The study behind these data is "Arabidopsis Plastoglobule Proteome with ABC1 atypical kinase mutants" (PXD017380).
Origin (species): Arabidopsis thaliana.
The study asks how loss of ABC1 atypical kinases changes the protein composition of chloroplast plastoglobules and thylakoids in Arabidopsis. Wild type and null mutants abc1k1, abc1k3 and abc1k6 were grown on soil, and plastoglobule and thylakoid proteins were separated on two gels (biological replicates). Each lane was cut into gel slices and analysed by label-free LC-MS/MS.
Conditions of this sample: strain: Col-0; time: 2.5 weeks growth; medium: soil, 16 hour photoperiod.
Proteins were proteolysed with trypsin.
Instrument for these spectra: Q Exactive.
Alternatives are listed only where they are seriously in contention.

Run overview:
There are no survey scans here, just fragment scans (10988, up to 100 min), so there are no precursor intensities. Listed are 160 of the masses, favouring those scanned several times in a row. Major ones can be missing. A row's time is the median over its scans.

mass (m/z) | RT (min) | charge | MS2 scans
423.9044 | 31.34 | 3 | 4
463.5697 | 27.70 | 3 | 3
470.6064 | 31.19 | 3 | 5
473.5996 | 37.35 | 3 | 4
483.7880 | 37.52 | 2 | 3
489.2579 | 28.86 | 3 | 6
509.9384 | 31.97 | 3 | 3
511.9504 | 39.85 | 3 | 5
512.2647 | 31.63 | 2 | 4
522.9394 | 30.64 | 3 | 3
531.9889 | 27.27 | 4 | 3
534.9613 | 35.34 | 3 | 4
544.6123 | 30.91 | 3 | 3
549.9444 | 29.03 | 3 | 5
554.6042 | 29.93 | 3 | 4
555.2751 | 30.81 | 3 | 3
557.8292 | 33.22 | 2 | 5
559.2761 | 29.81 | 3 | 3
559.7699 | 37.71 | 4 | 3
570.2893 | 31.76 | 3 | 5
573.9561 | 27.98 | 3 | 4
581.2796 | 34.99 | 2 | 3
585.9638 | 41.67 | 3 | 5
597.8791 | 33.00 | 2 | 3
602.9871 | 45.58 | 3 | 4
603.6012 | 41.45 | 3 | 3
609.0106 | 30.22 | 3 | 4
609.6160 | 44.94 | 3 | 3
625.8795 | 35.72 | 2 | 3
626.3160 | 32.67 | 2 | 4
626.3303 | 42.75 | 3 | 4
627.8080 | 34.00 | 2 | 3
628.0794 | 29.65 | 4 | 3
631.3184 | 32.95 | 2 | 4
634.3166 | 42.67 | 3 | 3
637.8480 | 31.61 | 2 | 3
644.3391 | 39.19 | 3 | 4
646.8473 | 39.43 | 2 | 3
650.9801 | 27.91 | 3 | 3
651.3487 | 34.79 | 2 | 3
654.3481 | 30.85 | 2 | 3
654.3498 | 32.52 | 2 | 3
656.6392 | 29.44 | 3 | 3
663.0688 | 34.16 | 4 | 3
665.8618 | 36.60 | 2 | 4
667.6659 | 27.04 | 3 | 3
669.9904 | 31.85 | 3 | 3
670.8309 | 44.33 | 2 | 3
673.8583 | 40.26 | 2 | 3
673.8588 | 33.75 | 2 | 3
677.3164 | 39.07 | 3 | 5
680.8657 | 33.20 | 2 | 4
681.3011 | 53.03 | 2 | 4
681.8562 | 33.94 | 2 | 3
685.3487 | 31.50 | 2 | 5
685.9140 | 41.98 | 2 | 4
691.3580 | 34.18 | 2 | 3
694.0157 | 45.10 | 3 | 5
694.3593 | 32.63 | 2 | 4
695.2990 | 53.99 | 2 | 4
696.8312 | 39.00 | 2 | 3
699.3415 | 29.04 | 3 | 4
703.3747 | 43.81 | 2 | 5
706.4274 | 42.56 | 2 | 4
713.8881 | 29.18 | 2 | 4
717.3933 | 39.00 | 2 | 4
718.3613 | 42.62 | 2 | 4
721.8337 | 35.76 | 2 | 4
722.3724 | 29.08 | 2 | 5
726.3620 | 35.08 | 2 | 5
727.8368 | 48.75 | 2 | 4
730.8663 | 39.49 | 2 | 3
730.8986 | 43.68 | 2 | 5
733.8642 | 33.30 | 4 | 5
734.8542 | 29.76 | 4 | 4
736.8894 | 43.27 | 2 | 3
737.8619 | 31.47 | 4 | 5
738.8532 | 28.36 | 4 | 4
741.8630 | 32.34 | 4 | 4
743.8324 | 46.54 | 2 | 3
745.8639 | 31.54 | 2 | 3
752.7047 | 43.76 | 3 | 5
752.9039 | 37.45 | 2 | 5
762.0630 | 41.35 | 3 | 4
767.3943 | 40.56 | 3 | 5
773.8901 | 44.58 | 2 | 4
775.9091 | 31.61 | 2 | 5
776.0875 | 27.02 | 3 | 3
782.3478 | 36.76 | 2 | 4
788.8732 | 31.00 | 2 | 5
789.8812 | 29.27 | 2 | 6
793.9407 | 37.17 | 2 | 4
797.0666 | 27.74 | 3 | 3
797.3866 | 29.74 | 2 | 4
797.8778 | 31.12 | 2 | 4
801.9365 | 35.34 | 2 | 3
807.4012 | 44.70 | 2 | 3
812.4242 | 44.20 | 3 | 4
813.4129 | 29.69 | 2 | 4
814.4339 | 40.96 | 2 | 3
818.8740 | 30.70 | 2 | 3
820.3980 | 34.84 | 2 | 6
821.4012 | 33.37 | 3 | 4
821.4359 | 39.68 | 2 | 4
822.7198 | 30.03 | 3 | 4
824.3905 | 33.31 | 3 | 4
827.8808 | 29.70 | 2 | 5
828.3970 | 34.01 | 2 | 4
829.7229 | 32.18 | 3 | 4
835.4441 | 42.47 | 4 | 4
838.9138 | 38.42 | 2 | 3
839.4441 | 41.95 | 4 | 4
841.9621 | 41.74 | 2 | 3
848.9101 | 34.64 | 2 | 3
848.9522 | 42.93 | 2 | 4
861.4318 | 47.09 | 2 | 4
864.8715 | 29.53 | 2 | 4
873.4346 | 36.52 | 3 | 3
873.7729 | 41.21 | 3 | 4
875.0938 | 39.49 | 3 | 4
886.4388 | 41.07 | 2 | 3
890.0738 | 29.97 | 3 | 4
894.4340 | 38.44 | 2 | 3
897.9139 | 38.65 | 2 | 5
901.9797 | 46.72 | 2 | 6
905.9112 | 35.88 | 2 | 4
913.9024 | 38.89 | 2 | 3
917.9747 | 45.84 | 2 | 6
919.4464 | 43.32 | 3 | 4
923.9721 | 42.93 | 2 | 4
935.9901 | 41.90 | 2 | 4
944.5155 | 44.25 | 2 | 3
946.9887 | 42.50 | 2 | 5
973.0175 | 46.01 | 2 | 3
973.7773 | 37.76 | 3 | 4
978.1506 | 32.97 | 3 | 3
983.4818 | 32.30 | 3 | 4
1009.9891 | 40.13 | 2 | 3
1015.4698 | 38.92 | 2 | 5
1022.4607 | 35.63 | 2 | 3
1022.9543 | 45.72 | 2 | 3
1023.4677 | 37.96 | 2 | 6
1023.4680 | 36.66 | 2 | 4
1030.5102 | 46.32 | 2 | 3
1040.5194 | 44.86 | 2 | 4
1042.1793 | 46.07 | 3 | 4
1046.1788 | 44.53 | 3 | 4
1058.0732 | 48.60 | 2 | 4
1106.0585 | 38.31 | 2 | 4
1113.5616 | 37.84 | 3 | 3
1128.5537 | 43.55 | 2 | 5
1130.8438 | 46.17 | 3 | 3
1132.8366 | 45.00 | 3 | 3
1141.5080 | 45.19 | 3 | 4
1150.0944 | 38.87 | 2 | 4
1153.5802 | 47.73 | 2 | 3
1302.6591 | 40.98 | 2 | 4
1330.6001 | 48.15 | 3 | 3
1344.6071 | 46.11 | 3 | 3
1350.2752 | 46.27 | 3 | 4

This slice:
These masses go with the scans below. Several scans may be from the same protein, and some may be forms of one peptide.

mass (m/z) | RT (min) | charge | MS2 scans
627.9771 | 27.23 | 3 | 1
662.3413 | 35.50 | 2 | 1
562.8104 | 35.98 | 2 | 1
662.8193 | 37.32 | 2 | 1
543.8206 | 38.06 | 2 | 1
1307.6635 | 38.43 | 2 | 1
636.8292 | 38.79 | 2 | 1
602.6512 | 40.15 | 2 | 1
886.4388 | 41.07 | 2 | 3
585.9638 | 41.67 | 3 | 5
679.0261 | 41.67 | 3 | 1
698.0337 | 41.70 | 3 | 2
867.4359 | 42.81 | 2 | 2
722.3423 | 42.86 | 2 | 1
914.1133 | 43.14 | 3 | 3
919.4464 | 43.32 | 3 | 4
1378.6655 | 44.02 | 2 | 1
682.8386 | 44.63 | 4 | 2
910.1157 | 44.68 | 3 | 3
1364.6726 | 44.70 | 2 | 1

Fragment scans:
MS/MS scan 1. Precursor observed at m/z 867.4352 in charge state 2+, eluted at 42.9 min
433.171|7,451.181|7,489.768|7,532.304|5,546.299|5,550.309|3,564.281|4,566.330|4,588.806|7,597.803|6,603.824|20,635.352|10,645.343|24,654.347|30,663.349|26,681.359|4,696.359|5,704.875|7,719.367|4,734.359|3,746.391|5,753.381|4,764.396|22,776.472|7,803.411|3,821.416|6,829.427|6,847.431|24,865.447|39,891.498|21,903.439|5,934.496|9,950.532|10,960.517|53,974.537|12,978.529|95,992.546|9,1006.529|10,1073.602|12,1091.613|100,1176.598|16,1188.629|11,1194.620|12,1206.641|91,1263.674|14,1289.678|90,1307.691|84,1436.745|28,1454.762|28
Fragment assignments: 663.349 [b(6)], 764.396 [b(7) +T], 865.447 [b(8) +T], 978.529 [b(9) +I], 489.768 [b(9)++], 1091.613 [b(10) +I], 1206.641 [b(11) +D], 603.824 [b(11)++], 1307.691 [b(12) +T], 654.347 [b(12)++], 1454.762 [b(13) +F], 645.343 [b(6)-H2O], 746.391 [b(7)-H2O], 847.431 [b(8)-H2O], 960.517 [b(9)-H2O], 1073.602 [b(10)-H2O], 1188.629 [b(11)-H2O], 1289.678 [b(12)-H2O], 1436.745 [b(13)-H2O], 635.352 [a(6)], 950.532 [a(9)], 451.181 [internal DTFS]
Peptide matches:
  LSDPLHTTIIDTFSSS	firm

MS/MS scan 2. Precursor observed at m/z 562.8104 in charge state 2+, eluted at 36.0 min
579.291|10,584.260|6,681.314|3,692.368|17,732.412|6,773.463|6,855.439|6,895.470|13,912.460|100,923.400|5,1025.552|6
Fragment assignments: 579.291 [y(4)], 692.368 [y(5) +I], 855.439 [y(6) +Y], 912.460 [y(7) +G], 1025.552 [y(8) +I]
Peptide matches:
  VIGYIEFQR	firm

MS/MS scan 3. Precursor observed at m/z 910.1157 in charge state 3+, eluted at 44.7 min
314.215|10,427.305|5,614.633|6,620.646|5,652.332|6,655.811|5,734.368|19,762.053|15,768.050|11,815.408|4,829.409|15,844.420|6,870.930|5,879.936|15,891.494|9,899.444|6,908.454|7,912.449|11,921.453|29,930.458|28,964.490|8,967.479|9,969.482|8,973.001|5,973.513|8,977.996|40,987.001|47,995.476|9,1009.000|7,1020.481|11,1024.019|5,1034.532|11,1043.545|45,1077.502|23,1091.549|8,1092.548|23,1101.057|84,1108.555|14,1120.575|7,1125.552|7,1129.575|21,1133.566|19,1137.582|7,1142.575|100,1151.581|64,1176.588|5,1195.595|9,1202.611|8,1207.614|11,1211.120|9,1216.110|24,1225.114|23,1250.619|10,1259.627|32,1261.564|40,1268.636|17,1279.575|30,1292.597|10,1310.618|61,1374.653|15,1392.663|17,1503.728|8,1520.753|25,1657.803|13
Against scan 1, this peptide measures about 994.47 Da heavier. Moved by the same mass, divided by the ion's charge: that scan's b(6) to 1657.803 (b(15) here), b(9)++ to 987.001 (b(18)++ here), b(11)++ to 1101.057 (b(20)++ here), b(12)++ to 1151.581 (b(21)++ here).
Fragment assignments: 995.476 [b(9)], 1108.555 [b(10) +L], 1195.595 [b(11) +S], 1310.618 [b(12) +D], 655.811 [b(12)++], 1520.753 [b(14) +PL], 1657.803 [b(15) +H], 829.409 [b(15)++], 879.936 [b(16)++ +T], 930.458 [b(17)++ +T], 987.001 [b(18)++ +I], 1043.545 [b(19)++ +I], 1101.057 [b(20)++ +D], 1151.581 [b(21)++ +T], 1225.114 [b(22)++ +F], 1268.636 [b(23)++ +S], 652.332 [y(12)-H2O++], 1292.597 [b(12)-H2O], 1503.728 [b(14)-NH3], 870.930 [b(16)-H2O++], 921.453 [b(17)-H2O++], 977.996 [b(18)-H2O++], 1034.532 [b(19)-H2O++], 1092.548 [b(20)-NH3++], 1142.575 [b(21)-H2O++], 1216.110 [b(22)-H2O++], 1259.627 [b(23)-H2O++], 967.479 [a(9)]
Peptide matches:
  GPLNNW[Trp->Kynurenin]ATHLSDPLHTTIIDTFSSS	fair

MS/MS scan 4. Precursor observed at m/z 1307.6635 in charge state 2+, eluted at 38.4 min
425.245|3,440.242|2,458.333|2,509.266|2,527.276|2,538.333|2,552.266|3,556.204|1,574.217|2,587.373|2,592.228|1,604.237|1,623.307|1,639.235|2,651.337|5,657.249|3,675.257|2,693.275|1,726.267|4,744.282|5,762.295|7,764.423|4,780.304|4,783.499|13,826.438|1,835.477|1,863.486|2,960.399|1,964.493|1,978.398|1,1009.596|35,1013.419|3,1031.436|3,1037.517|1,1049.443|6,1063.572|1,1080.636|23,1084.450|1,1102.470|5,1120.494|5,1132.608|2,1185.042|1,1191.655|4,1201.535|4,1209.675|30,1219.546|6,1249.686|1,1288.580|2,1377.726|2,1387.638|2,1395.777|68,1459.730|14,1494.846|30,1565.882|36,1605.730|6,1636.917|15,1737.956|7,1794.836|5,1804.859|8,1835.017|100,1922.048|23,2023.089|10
Fragment assignments: 458.333 [y(4)], 587.373 [y(5) +E], 783.499 [y(7) +PV], 1009.596 [y(9) +PE], 1080.636 [y(10) +A], 1209.675 [y(11) +E], 1395.777 [y(13) +SV], 1494.846 [y(14) +V], 1565.882 [y(15) +A], 1636.917 [y(16) +A], 1737.956 [y(17) +T], 1835.017 [y(18) +P], 1922.048 [y(19) +S], 2023.089 [y(20) +T], 592.228 [b(7)], 693.275 [b(8) +T], 780.304 [b(9) +S], 978.398 [b(11) +PT], 1049.443 [b(12) +A], 1120.494 [b(13) +A], 1219.546 [b(14) +V], 1605.730 [b(18)], 1191.655 [y(11)-H2O], 574.217 [b(7)-H2O], 675.257 [b(8)-H2O], 762.295 [b(9)-H2O], 960.399 [b(11)-H2O], 1031.436 [b(12)-H2O], 1102.470 [b(13)-H2O], 1201.535 [b(14)-H2O], 1288.580 [b(15)-H2O], 1387.638 [b(16)-H2O], 552.266 [internal PEPVE], 651.337 [internal PEPVEV]
Peptide matches:
  ASSDSGSTSPTAAVSVEAPEPVEVIVK	firm

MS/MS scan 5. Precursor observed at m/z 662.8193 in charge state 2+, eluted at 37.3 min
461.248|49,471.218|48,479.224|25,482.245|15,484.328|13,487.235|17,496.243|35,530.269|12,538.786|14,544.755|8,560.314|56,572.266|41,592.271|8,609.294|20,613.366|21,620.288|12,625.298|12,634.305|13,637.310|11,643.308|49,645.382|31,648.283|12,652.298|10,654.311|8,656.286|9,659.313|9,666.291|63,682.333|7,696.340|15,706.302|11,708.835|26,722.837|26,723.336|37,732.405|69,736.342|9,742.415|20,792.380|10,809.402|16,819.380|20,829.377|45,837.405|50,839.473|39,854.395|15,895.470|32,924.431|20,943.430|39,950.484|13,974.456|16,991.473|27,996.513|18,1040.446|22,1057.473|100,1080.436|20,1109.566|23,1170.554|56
Fragment assignments: 471.218 [y(4)], 572.266 [y(5) +T], 643.308 [y(6) +A], 829.377 [y(7) +W], 943.430 [y(8) +N], 1057.473 [y(9) +N], 1170.554 [y(10) +L], 634.305 [y(11)++ +P], 496.243 [b(5)], 682.333 [b(6) +W], 991.473 [b(9) +ATH], 625.298 [y(6)-H2O], 1040.446 [y(9)-NH3], 479.224 [b(5)-NH3], 736.342 [b(7)-NH3], 837.405 [b(8)-NH3], 974.456 [b(9)-NH3], 487.235 [b(9)-H2O++], 654.311 [prec-NH3++], 696.340 [internal PLNNWA]
Peptide matches:
  GPLNNWATHLSD	firm

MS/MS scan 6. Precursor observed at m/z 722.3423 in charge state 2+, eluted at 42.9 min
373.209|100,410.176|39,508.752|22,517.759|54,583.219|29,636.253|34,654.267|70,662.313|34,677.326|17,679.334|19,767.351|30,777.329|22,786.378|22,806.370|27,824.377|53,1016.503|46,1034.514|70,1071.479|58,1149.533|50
Fragment assignments: 373.209 [y(3) +PEK], 583.219 [y(5) +AD[Cation:Al]], 654.267 [y(6) +A], 767.351 [y(7) +L], 824.377 [y(8) +G], 1034.514 [y(10) +PL], 517.759 [y(10)++], 1149.533 [y(11) +D], 410.176 [b(3) +FFD], 677.326 [b(6) +PLG], 1071.479 [b(10)], 636.253 [y(6)-H2O], 806.370 [y(8)-H2O], 1016.503 [y(10)-H2O], 508.752 [y(10)-H2O++]
Peptide matches:
  FFDPLGLAADPEK with an aluminium ion in place of three protons (+23.958 Da); the site is not settled	good

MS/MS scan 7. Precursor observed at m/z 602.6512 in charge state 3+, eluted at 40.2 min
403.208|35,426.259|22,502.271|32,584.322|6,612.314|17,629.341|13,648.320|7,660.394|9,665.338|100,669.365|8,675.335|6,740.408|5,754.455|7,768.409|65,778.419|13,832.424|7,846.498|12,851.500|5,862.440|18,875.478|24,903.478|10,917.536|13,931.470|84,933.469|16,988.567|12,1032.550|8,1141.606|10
Fragment assignments: none made
Peptide matches: no reliable match

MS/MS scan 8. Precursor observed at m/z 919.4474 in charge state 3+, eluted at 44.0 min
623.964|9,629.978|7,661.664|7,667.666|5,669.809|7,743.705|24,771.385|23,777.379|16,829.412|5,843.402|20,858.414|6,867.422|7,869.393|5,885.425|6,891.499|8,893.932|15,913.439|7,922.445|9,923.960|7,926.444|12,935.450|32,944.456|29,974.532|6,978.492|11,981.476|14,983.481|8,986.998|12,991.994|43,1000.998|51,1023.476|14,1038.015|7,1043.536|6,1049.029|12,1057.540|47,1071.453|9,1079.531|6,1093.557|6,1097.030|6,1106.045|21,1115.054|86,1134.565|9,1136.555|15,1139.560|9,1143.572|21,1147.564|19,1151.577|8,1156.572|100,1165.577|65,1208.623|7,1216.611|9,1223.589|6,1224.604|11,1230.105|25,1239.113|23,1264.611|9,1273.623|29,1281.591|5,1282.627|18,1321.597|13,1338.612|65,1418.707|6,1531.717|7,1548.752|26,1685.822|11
Relative to scan 1, the neutral mass is about 1022.46 Da heavier. Moved by the same mass, divided by the ion's charge: scan 1's b(6) to 1685.822 (b(15) here), b(9)++ to 1000.998 (b(18)++ here), b(11)++ to 1115.054 (b(20)++ here), b(12)++ to 1165.577 (b(21)++ here).
Fragment assignments: 1023.476 [b(9)], 1136.555 [b(10) +L], 1223.589 [b(11) +S], 1338.612 [b(12) +D], 669.809 [b(12)++], 1548.752 [b(14) +PL], 1685.822 [b(15) +H], 843.402 [b(15)++], 893.932 [b(16)++ +T], 944.456 [b(17)++ +T], 1000.998 [b(18)++ +I], 1057.540 [b(19)++ +I], 1115.054 [b(20)++ +D], 1165.577 [b(21)++ +T], 1239.113 [b(22)++ +F], 1282.627 [b(23)++ +S], 1321.597 [b(12)-NH3], 1531.717 [b(14)-NH3], 885.425 [b(16)-NH3++], 935.450 [b(17)-H2O++], 991.994 [b(18)-H2O++], 1049.029 [b(19)-NH3++], 1106.045 [b(20)-H2O++], 1156.572 [b(21)-H2O++], 1230.105 [b(22)-H2O++], 1273.623 [b(23)-H2O++], 913.439 [prec-H2O+++]
Peptide matches:
  GPLNNW[Dioxidation]ATHLSDPLHTTIIDTFSSS	fair

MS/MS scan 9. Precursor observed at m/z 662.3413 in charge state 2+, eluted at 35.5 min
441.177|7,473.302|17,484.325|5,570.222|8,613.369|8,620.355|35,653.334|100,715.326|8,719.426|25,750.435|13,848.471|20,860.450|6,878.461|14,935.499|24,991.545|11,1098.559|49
Fragment assignments: 620.355 [y(5)], 719.426 [y(6) +V], 848.471 [y(7) +E], 935.499 [y(8) +S], 1098.559 [y(9) +Y], 653.334 [prec-H2O++]
Peptide matches:
  QPYSEVFGIQR	tentative
  QPYSEVFGLQR	tentative
Mass alone cannot separate the I and L versions.

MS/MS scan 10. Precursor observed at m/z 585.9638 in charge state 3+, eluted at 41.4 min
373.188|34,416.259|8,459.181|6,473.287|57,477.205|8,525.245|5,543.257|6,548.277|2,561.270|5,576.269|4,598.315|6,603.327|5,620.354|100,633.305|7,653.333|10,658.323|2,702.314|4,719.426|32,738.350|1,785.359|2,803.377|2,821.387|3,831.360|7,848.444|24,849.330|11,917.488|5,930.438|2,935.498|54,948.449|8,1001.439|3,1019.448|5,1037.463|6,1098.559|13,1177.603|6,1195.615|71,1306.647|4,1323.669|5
Fragment assignments: 416.259 [y(3) +IQR], 473.287 [y(4) +G], 620.354 [y(5) +F], 719.426 [y(6) +V], 935.498 [y(8) +SE], 1098.559 [y(9) +Y], 1195.615 [y(10) +P], 598.315 [y(10)++], 1323.669 [y(11) +Q], 561.270 [b(5)], 658.323 [b(6) +P], 821.387 [b(7) +Y], 1037.463 [b(9) +SE], 603.327 [y(5)-NH3], 917.488 [y(8)-H2O], 1177.603 [y(10)-H2O], 1306.647 [y(11)-NH3], 653.333 [y(11)-H2O++], 543.257 [b(5)-H2O], 803.377 [b(7)-H2O], 1019.448 [b(9)-H2O], 373.188 [internal PFQ], 576.269 [internal PYSEV], 633.305 [internal PFQPY]
Peptide matches:
  STPFQPYSEVFGIQR	tentative
  STPFQPYSEVFGLQR	tentative
Mass alone cannot separate the I and L versions.

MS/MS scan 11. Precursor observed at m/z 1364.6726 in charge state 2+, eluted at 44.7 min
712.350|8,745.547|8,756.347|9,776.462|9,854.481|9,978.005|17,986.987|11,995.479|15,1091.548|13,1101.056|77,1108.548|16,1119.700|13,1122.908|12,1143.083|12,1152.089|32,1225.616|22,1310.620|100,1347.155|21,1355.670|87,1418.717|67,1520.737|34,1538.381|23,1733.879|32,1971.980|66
Fragment assignments: 756.347 [y(7)], 1418.717 [y(13)], 1733.879 [y(16) +LSD], 1971.980 [y(18) +TH], 995.479 [b(9)], 1108.548 [b(10) +L], 1310.620 [b(12) +SD], 1520.737 [b(14) +PL], 986.987 [b(18)++], 1101.056 [b(20)++ +ID], 1091.548 [b(10)-NH3], 978.005 [b(18)-H2O++], 1143.083 [b(21)-NH3++], 1355.670 [prec-H2O++]
Peptide matches:
  GPLNNW[Trp->Kynurenin]ATHLSDPLHTTIIDTFSSS	speculative

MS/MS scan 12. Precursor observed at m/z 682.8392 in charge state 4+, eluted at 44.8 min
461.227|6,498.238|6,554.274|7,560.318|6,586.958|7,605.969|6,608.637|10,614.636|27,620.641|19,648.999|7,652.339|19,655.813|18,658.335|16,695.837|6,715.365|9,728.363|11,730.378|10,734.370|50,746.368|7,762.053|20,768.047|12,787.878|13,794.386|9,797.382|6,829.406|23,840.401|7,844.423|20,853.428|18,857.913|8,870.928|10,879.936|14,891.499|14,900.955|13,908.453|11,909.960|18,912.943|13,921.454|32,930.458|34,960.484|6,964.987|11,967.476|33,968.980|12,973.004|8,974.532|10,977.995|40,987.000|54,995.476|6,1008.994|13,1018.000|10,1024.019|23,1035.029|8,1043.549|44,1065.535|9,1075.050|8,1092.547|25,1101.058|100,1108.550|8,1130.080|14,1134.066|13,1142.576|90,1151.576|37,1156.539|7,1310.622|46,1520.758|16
Fragment assignments: 995.476 [b(9)], 498.238 [b(9)++], 1108.550 [b(10) +L], 1310.622 [b(12) +SD], 655.813 [b(12)++], 1520.758 [b(14) +PL], 829.406 [b(15)++ +H], 879.936 [b(16)++ +T], 586.958 [b(16)+++], 930.458 [b(17)++ +T], 620.641 [b(17)+++], 987.000 [b(18)++ +I], 658.335 [b(18)+++], 1043.549 [b(19)++ +I], 1101.058 [b(20)++ +D], 734.370 [b(20)+++], 1151.576 [b(21)++ +T], 768.047 [b(21)+++], 652.339 [y(12)-H2O++], 840.401 [b(8)-H2O], 695.837 [b(13)-NH3++], 870.928 [b(16)-H2O++], 921.454 [b(17)-H2O++], 977.995 [b(18)-H2O++], 1035.029 [b(19)-NH3++], 1092.547 [b(20)-NH3++], 1142.576 [b(21)-H2O++], 967.476 [a(9)]
Peptide matches:
  GPLNNW[Trp->Kynurenin]ATHLSDPLHTTIIDTFSSS	speculative

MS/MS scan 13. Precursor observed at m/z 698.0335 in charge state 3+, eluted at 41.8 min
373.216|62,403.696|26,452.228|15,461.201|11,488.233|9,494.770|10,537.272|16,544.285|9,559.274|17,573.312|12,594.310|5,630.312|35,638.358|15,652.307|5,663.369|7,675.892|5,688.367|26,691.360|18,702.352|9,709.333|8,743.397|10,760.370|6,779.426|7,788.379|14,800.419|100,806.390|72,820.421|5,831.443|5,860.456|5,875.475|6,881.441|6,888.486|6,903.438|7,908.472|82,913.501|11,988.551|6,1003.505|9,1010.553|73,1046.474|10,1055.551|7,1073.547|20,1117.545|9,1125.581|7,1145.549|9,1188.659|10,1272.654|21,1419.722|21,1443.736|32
Fragment assignments: 488.233 [y(4)], 559.274 [y(5) +A], 630.312 [y(6) +A], 743.397 [y(7) +L], 800.419 [y(8) +G], 913.501 [y(9) +L], 1010.553 [y(10) +P], 1125.581 [y(11) +D], 1272.654 [y(12) +F], 1419.722 [y(13) +F], 831.443 [y(15)++ +GK[Carbamidomethyl]], 908.472 [y(17)++ +PG], 691.360 [internal PGGK[Carbamidomethyl]FF]
Peptide matches:
  LYPGGK[Carbamidomethyl]FFDPLGLAADPEK	fair

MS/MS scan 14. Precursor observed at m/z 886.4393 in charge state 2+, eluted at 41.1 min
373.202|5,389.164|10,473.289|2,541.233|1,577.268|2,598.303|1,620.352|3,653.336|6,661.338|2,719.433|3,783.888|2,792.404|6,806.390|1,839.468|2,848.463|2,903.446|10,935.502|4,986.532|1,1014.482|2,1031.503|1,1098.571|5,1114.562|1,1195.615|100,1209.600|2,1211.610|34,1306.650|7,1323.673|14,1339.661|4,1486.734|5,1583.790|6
Fragment assignments: none made
Peptide matches: no peptide assigned

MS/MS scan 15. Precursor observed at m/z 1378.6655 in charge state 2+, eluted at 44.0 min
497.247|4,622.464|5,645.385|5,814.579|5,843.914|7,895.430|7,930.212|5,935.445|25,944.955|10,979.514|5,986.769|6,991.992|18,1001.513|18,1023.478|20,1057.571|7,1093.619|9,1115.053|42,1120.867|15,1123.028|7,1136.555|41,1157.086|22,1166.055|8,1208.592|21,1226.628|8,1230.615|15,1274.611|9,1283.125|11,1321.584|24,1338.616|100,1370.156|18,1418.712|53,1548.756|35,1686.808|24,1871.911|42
Fragment assignments: 1208.592 [y(11)], 1418.712 [y(13) +PL], 1023.478 [b(9)], 1136.555 [b(10) +L], 1338.616 [b(12) +SD], 1548.756 [b(14) +PL], 1115.053 [b(20)++], 1321.584 [b(12)-NH3], 935.445 [b(17)-H2O++], 991.992 [b(18)-H2O++], 1157.086 [b(21)-NH3++], 1230.615 [b(22)-NH3++], 1370.156 [prec-NH3++]
Peptide matches:
  GPLNNW[Dioxidation]ATHLSDPLHTTIIDTFSSS	speculative

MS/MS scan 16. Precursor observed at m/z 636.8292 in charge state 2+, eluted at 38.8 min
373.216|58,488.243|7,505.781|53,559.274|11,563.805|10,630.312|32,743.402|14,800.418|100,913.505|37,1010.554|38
Fragment assignments: 559.274 [y(5)], 630.312 [y(6) +A], 743.402 [y(7) +L], 800.418 [y(8) +G], 913.505 [y(9) +L], 1010.554 [y(10) +P], 505.781 [y(10)++]
Peptide matches:
  FDPLGLAADPEK	firm

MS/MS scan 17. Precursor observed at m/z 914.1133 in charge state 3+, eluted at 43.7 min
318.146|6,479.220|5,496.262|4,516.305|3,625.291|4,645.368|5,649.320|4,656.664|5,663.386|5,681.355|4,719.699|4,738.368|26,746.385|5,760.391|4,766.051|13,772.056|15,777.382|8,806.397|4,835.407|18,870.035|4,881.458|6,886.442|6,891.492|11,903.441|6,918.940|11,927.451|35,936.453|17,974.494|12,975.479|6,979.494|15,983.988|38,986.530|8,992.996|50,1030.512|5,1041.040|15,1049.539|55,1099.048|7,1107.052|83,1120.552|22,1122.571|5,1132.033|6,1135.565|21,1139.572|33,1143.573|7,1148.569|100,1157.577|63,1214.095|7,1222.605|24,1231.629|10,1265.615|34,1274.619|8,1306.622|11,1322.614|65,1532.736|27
Fragment assignments: 1120.552 [b(10)], 1322.614 [b(12) +SD], 1532.736 [b(14) +PL], 835.407 [b(15)++ +H], 936.453 [b(17)++ +TT], 992.996 [b(18)++ +I], 1049.539 [b(19)++ +I], 1107.052 [b(20)++ +D], 1157.577 [b(21)++ +T], 1274.619 [b(23)++ +FS], 479.220 [b(5)-NH3], 927.451 [b(17)-H2O++], 983.988 [b(18)-H2O++], 1148.569 [b(21)-H2O++], 1222.605 [b(22)-NH3++], 1265.615 [b(23)-H2O++], 663.386 [internal PLHTTI]
Peptide matches:
  GPLNNW[Oxidation]ATHLSDPLHTTIIDTFSSS	speculative
  GPLNNWATH[Oxidation]LSDPLHTTIIDTFSSS	speculative
The fragments leave the site open.

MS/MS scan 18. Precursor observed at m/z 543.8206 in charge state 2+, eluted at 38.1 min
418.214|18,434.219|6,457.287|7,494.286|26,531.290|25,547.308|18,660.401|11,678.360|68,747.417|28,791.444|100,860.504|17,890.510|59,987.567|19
Fragment assignments: 531.290 [y(5)], 678.360 [y(6) +F], 791.444 [y(7) +L], 890.510 [y(8) +V], 987.567 [y(9) +P], 494.286 [y(9)++]
Peptide matches:
  VPVLFIAGDR	firm

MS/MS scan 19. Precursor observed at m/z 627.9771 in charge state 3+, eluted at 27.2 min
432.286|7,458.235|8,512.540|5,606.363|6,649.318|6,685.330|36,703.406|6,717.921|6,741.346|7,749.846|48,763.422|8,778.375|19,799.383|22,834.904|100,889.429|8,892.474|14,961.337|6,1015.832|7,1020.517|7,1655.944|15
Fragment assignments: 432.286 [y(4)], 763.422 [y(7) +TTE], 685.330 [y(12)++], 749.846 [y(13)++ +E], 799.383 [y(14)++ +V], 834.904 [y(15)++ +A], 741.346 [y(13)-NH3++]
Peptide matches:
  NVAVEGEEM[Dioxidation]KTTESVVK	speculative

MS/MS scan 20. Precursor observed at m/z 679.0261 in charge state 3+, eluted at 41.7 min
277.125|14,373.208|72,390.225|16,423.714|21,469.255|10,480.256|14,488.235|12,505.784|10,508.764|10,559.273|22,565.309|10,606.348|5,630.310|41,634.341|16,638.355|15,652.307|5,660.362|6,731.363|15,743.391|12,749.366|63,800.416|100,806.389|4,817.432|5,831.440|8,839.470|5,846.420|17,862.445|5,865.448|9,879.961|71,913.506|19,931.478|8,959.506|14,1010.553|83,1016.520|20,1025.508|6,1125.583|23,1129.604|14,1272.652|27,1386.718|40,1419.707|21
Relative to scan 16, the neutral mass is about 762.41 Da heavier. Shared peaks include that scan's y(5), y(6), y(7), y(8), y(9), y(10) and y(10)++.
Fragment assignments: 373.208 [y(3) +PEK], 488.235 [y(4) +D], 559.273 [y(5) +A], 630.310 [y(6) +A], 743.391 [y(7) +L], 800.416 [y(8) +G], 913.506 [y(9) +L], 1010.553 [y(10) +P], 505.784 [y(10)++], 1125.583 [y(11) +D], 1272.652 [y(12) +F], 1419.707 [y(13) +F], 831.440 [y(16)++ +GGK], 879.961 [y(17)++ +P], 1025.508 [b(9)]
Peptide matches:
  LYPGGKFFDPLGLAADPEK	firm

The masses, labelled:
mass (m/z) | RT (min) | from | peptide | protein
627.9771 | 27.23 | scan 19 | NVAVEGEEM[Dioxidation]KTTESVVK (only a guess) | LIL3.1, if the peptide is right
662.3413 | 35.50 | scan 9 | QPYSEVFGIQR (I or L uncertain) | LHCB4.1 (or a close relative)
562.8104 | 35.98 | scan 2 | VIGYIEFQR | LHCB4.1 (or a close relative)
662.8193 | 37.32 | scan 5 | GPLNNWATHLSD | LHCB4.1 (or a close relative)
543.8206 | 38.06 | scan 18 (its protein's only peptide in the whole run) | VPVLFIAGDR | Carboxymethylenebutenolidase homolog (F4HYC8) (rests on one peptide)
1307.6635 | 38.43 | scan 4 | ASSDSGSTSPTAAVSVEAPEPVEVIVK | LIL3.1
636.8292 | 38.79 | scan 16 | FDPLGLAADPEK | LHCB4.1 (or a close relative)
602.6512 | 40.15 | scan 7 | unlabelled | -
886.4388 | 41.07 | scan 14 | unlabelled | -
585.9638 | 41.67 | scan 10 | STPFQPYSEVFGIQR (I or L uncertain) | LHCB4.1 (or a close relative)
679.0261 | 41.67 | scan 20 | LYPGGKFFDPLGLAADPEK | LHCB4.1
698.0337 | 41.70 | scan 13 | LYPGGK[Carbamidomethyl]FFDPLGLAADPEK (uncertain) | LHCB4.1, if the peptide is right
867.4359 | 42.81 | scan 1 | LSDPLHTTIIDTFSSS | LHCB4.1 (or a close relative)
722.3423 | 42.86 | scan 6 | FFDPLGLAADPEK and an aluminium ion in place of three protons (+23.958 Da), position not fixed by the fragments | LHCB4.1
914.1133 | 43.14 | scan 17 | GPLNNW[Oxidation]ATHLSDPLHTTIIDTFSSS (only a guess) | LHCB4.1 (or a close relative), if the peptide is right
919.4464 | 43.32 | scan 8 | GPLNNW[Dioxidation]ATHLSDPLHTTIIDTFSSS (uncertain) | LHCB4.1 (or a close relative), if the peptide is right
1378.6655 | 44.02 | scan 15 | GPLNNW[Dioxidation]ATHLSDPLHTTIIDTFSSS (only a guess) | LHCB4.1 (or a close relative), if the peptide is right
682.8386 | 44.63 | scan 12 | GPLNNW[Trp->Kynurenin]ATHLSDPLHTTIIDTFSSS (only a guess) | LHCB4.1 (or a close relative), if the peptide is right
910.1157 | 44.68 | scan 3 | GPLNNW[Trp->Kynurenin]ATHLSDPLHTTIIDTFSSS (uncertain) | LHCB4.1 (or a close relative), if the peptide is right
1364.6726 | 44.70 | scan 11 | GPLNNW[Trp->Kynurenin]ATHLSDPLHTTIIDTFSSS (only a guess) | LHCB4.1 (or a close relative), if the peptide is right

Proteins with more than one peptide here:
- Scans 1, 2, 5, 6, 9, 10, 16 and 20: 8 peptides of Chlorophyll a-b binding protein CP29.1, chloroplastic (LHCB4.1, Q07473). These scans cover residues 121-135, 198-206, 216-234 and 266-290 of its 290 residues. 6 of the peptides could also come from a close relative. Scans 3, 8, 11, 12, 13, 15 and 17 may belong here too.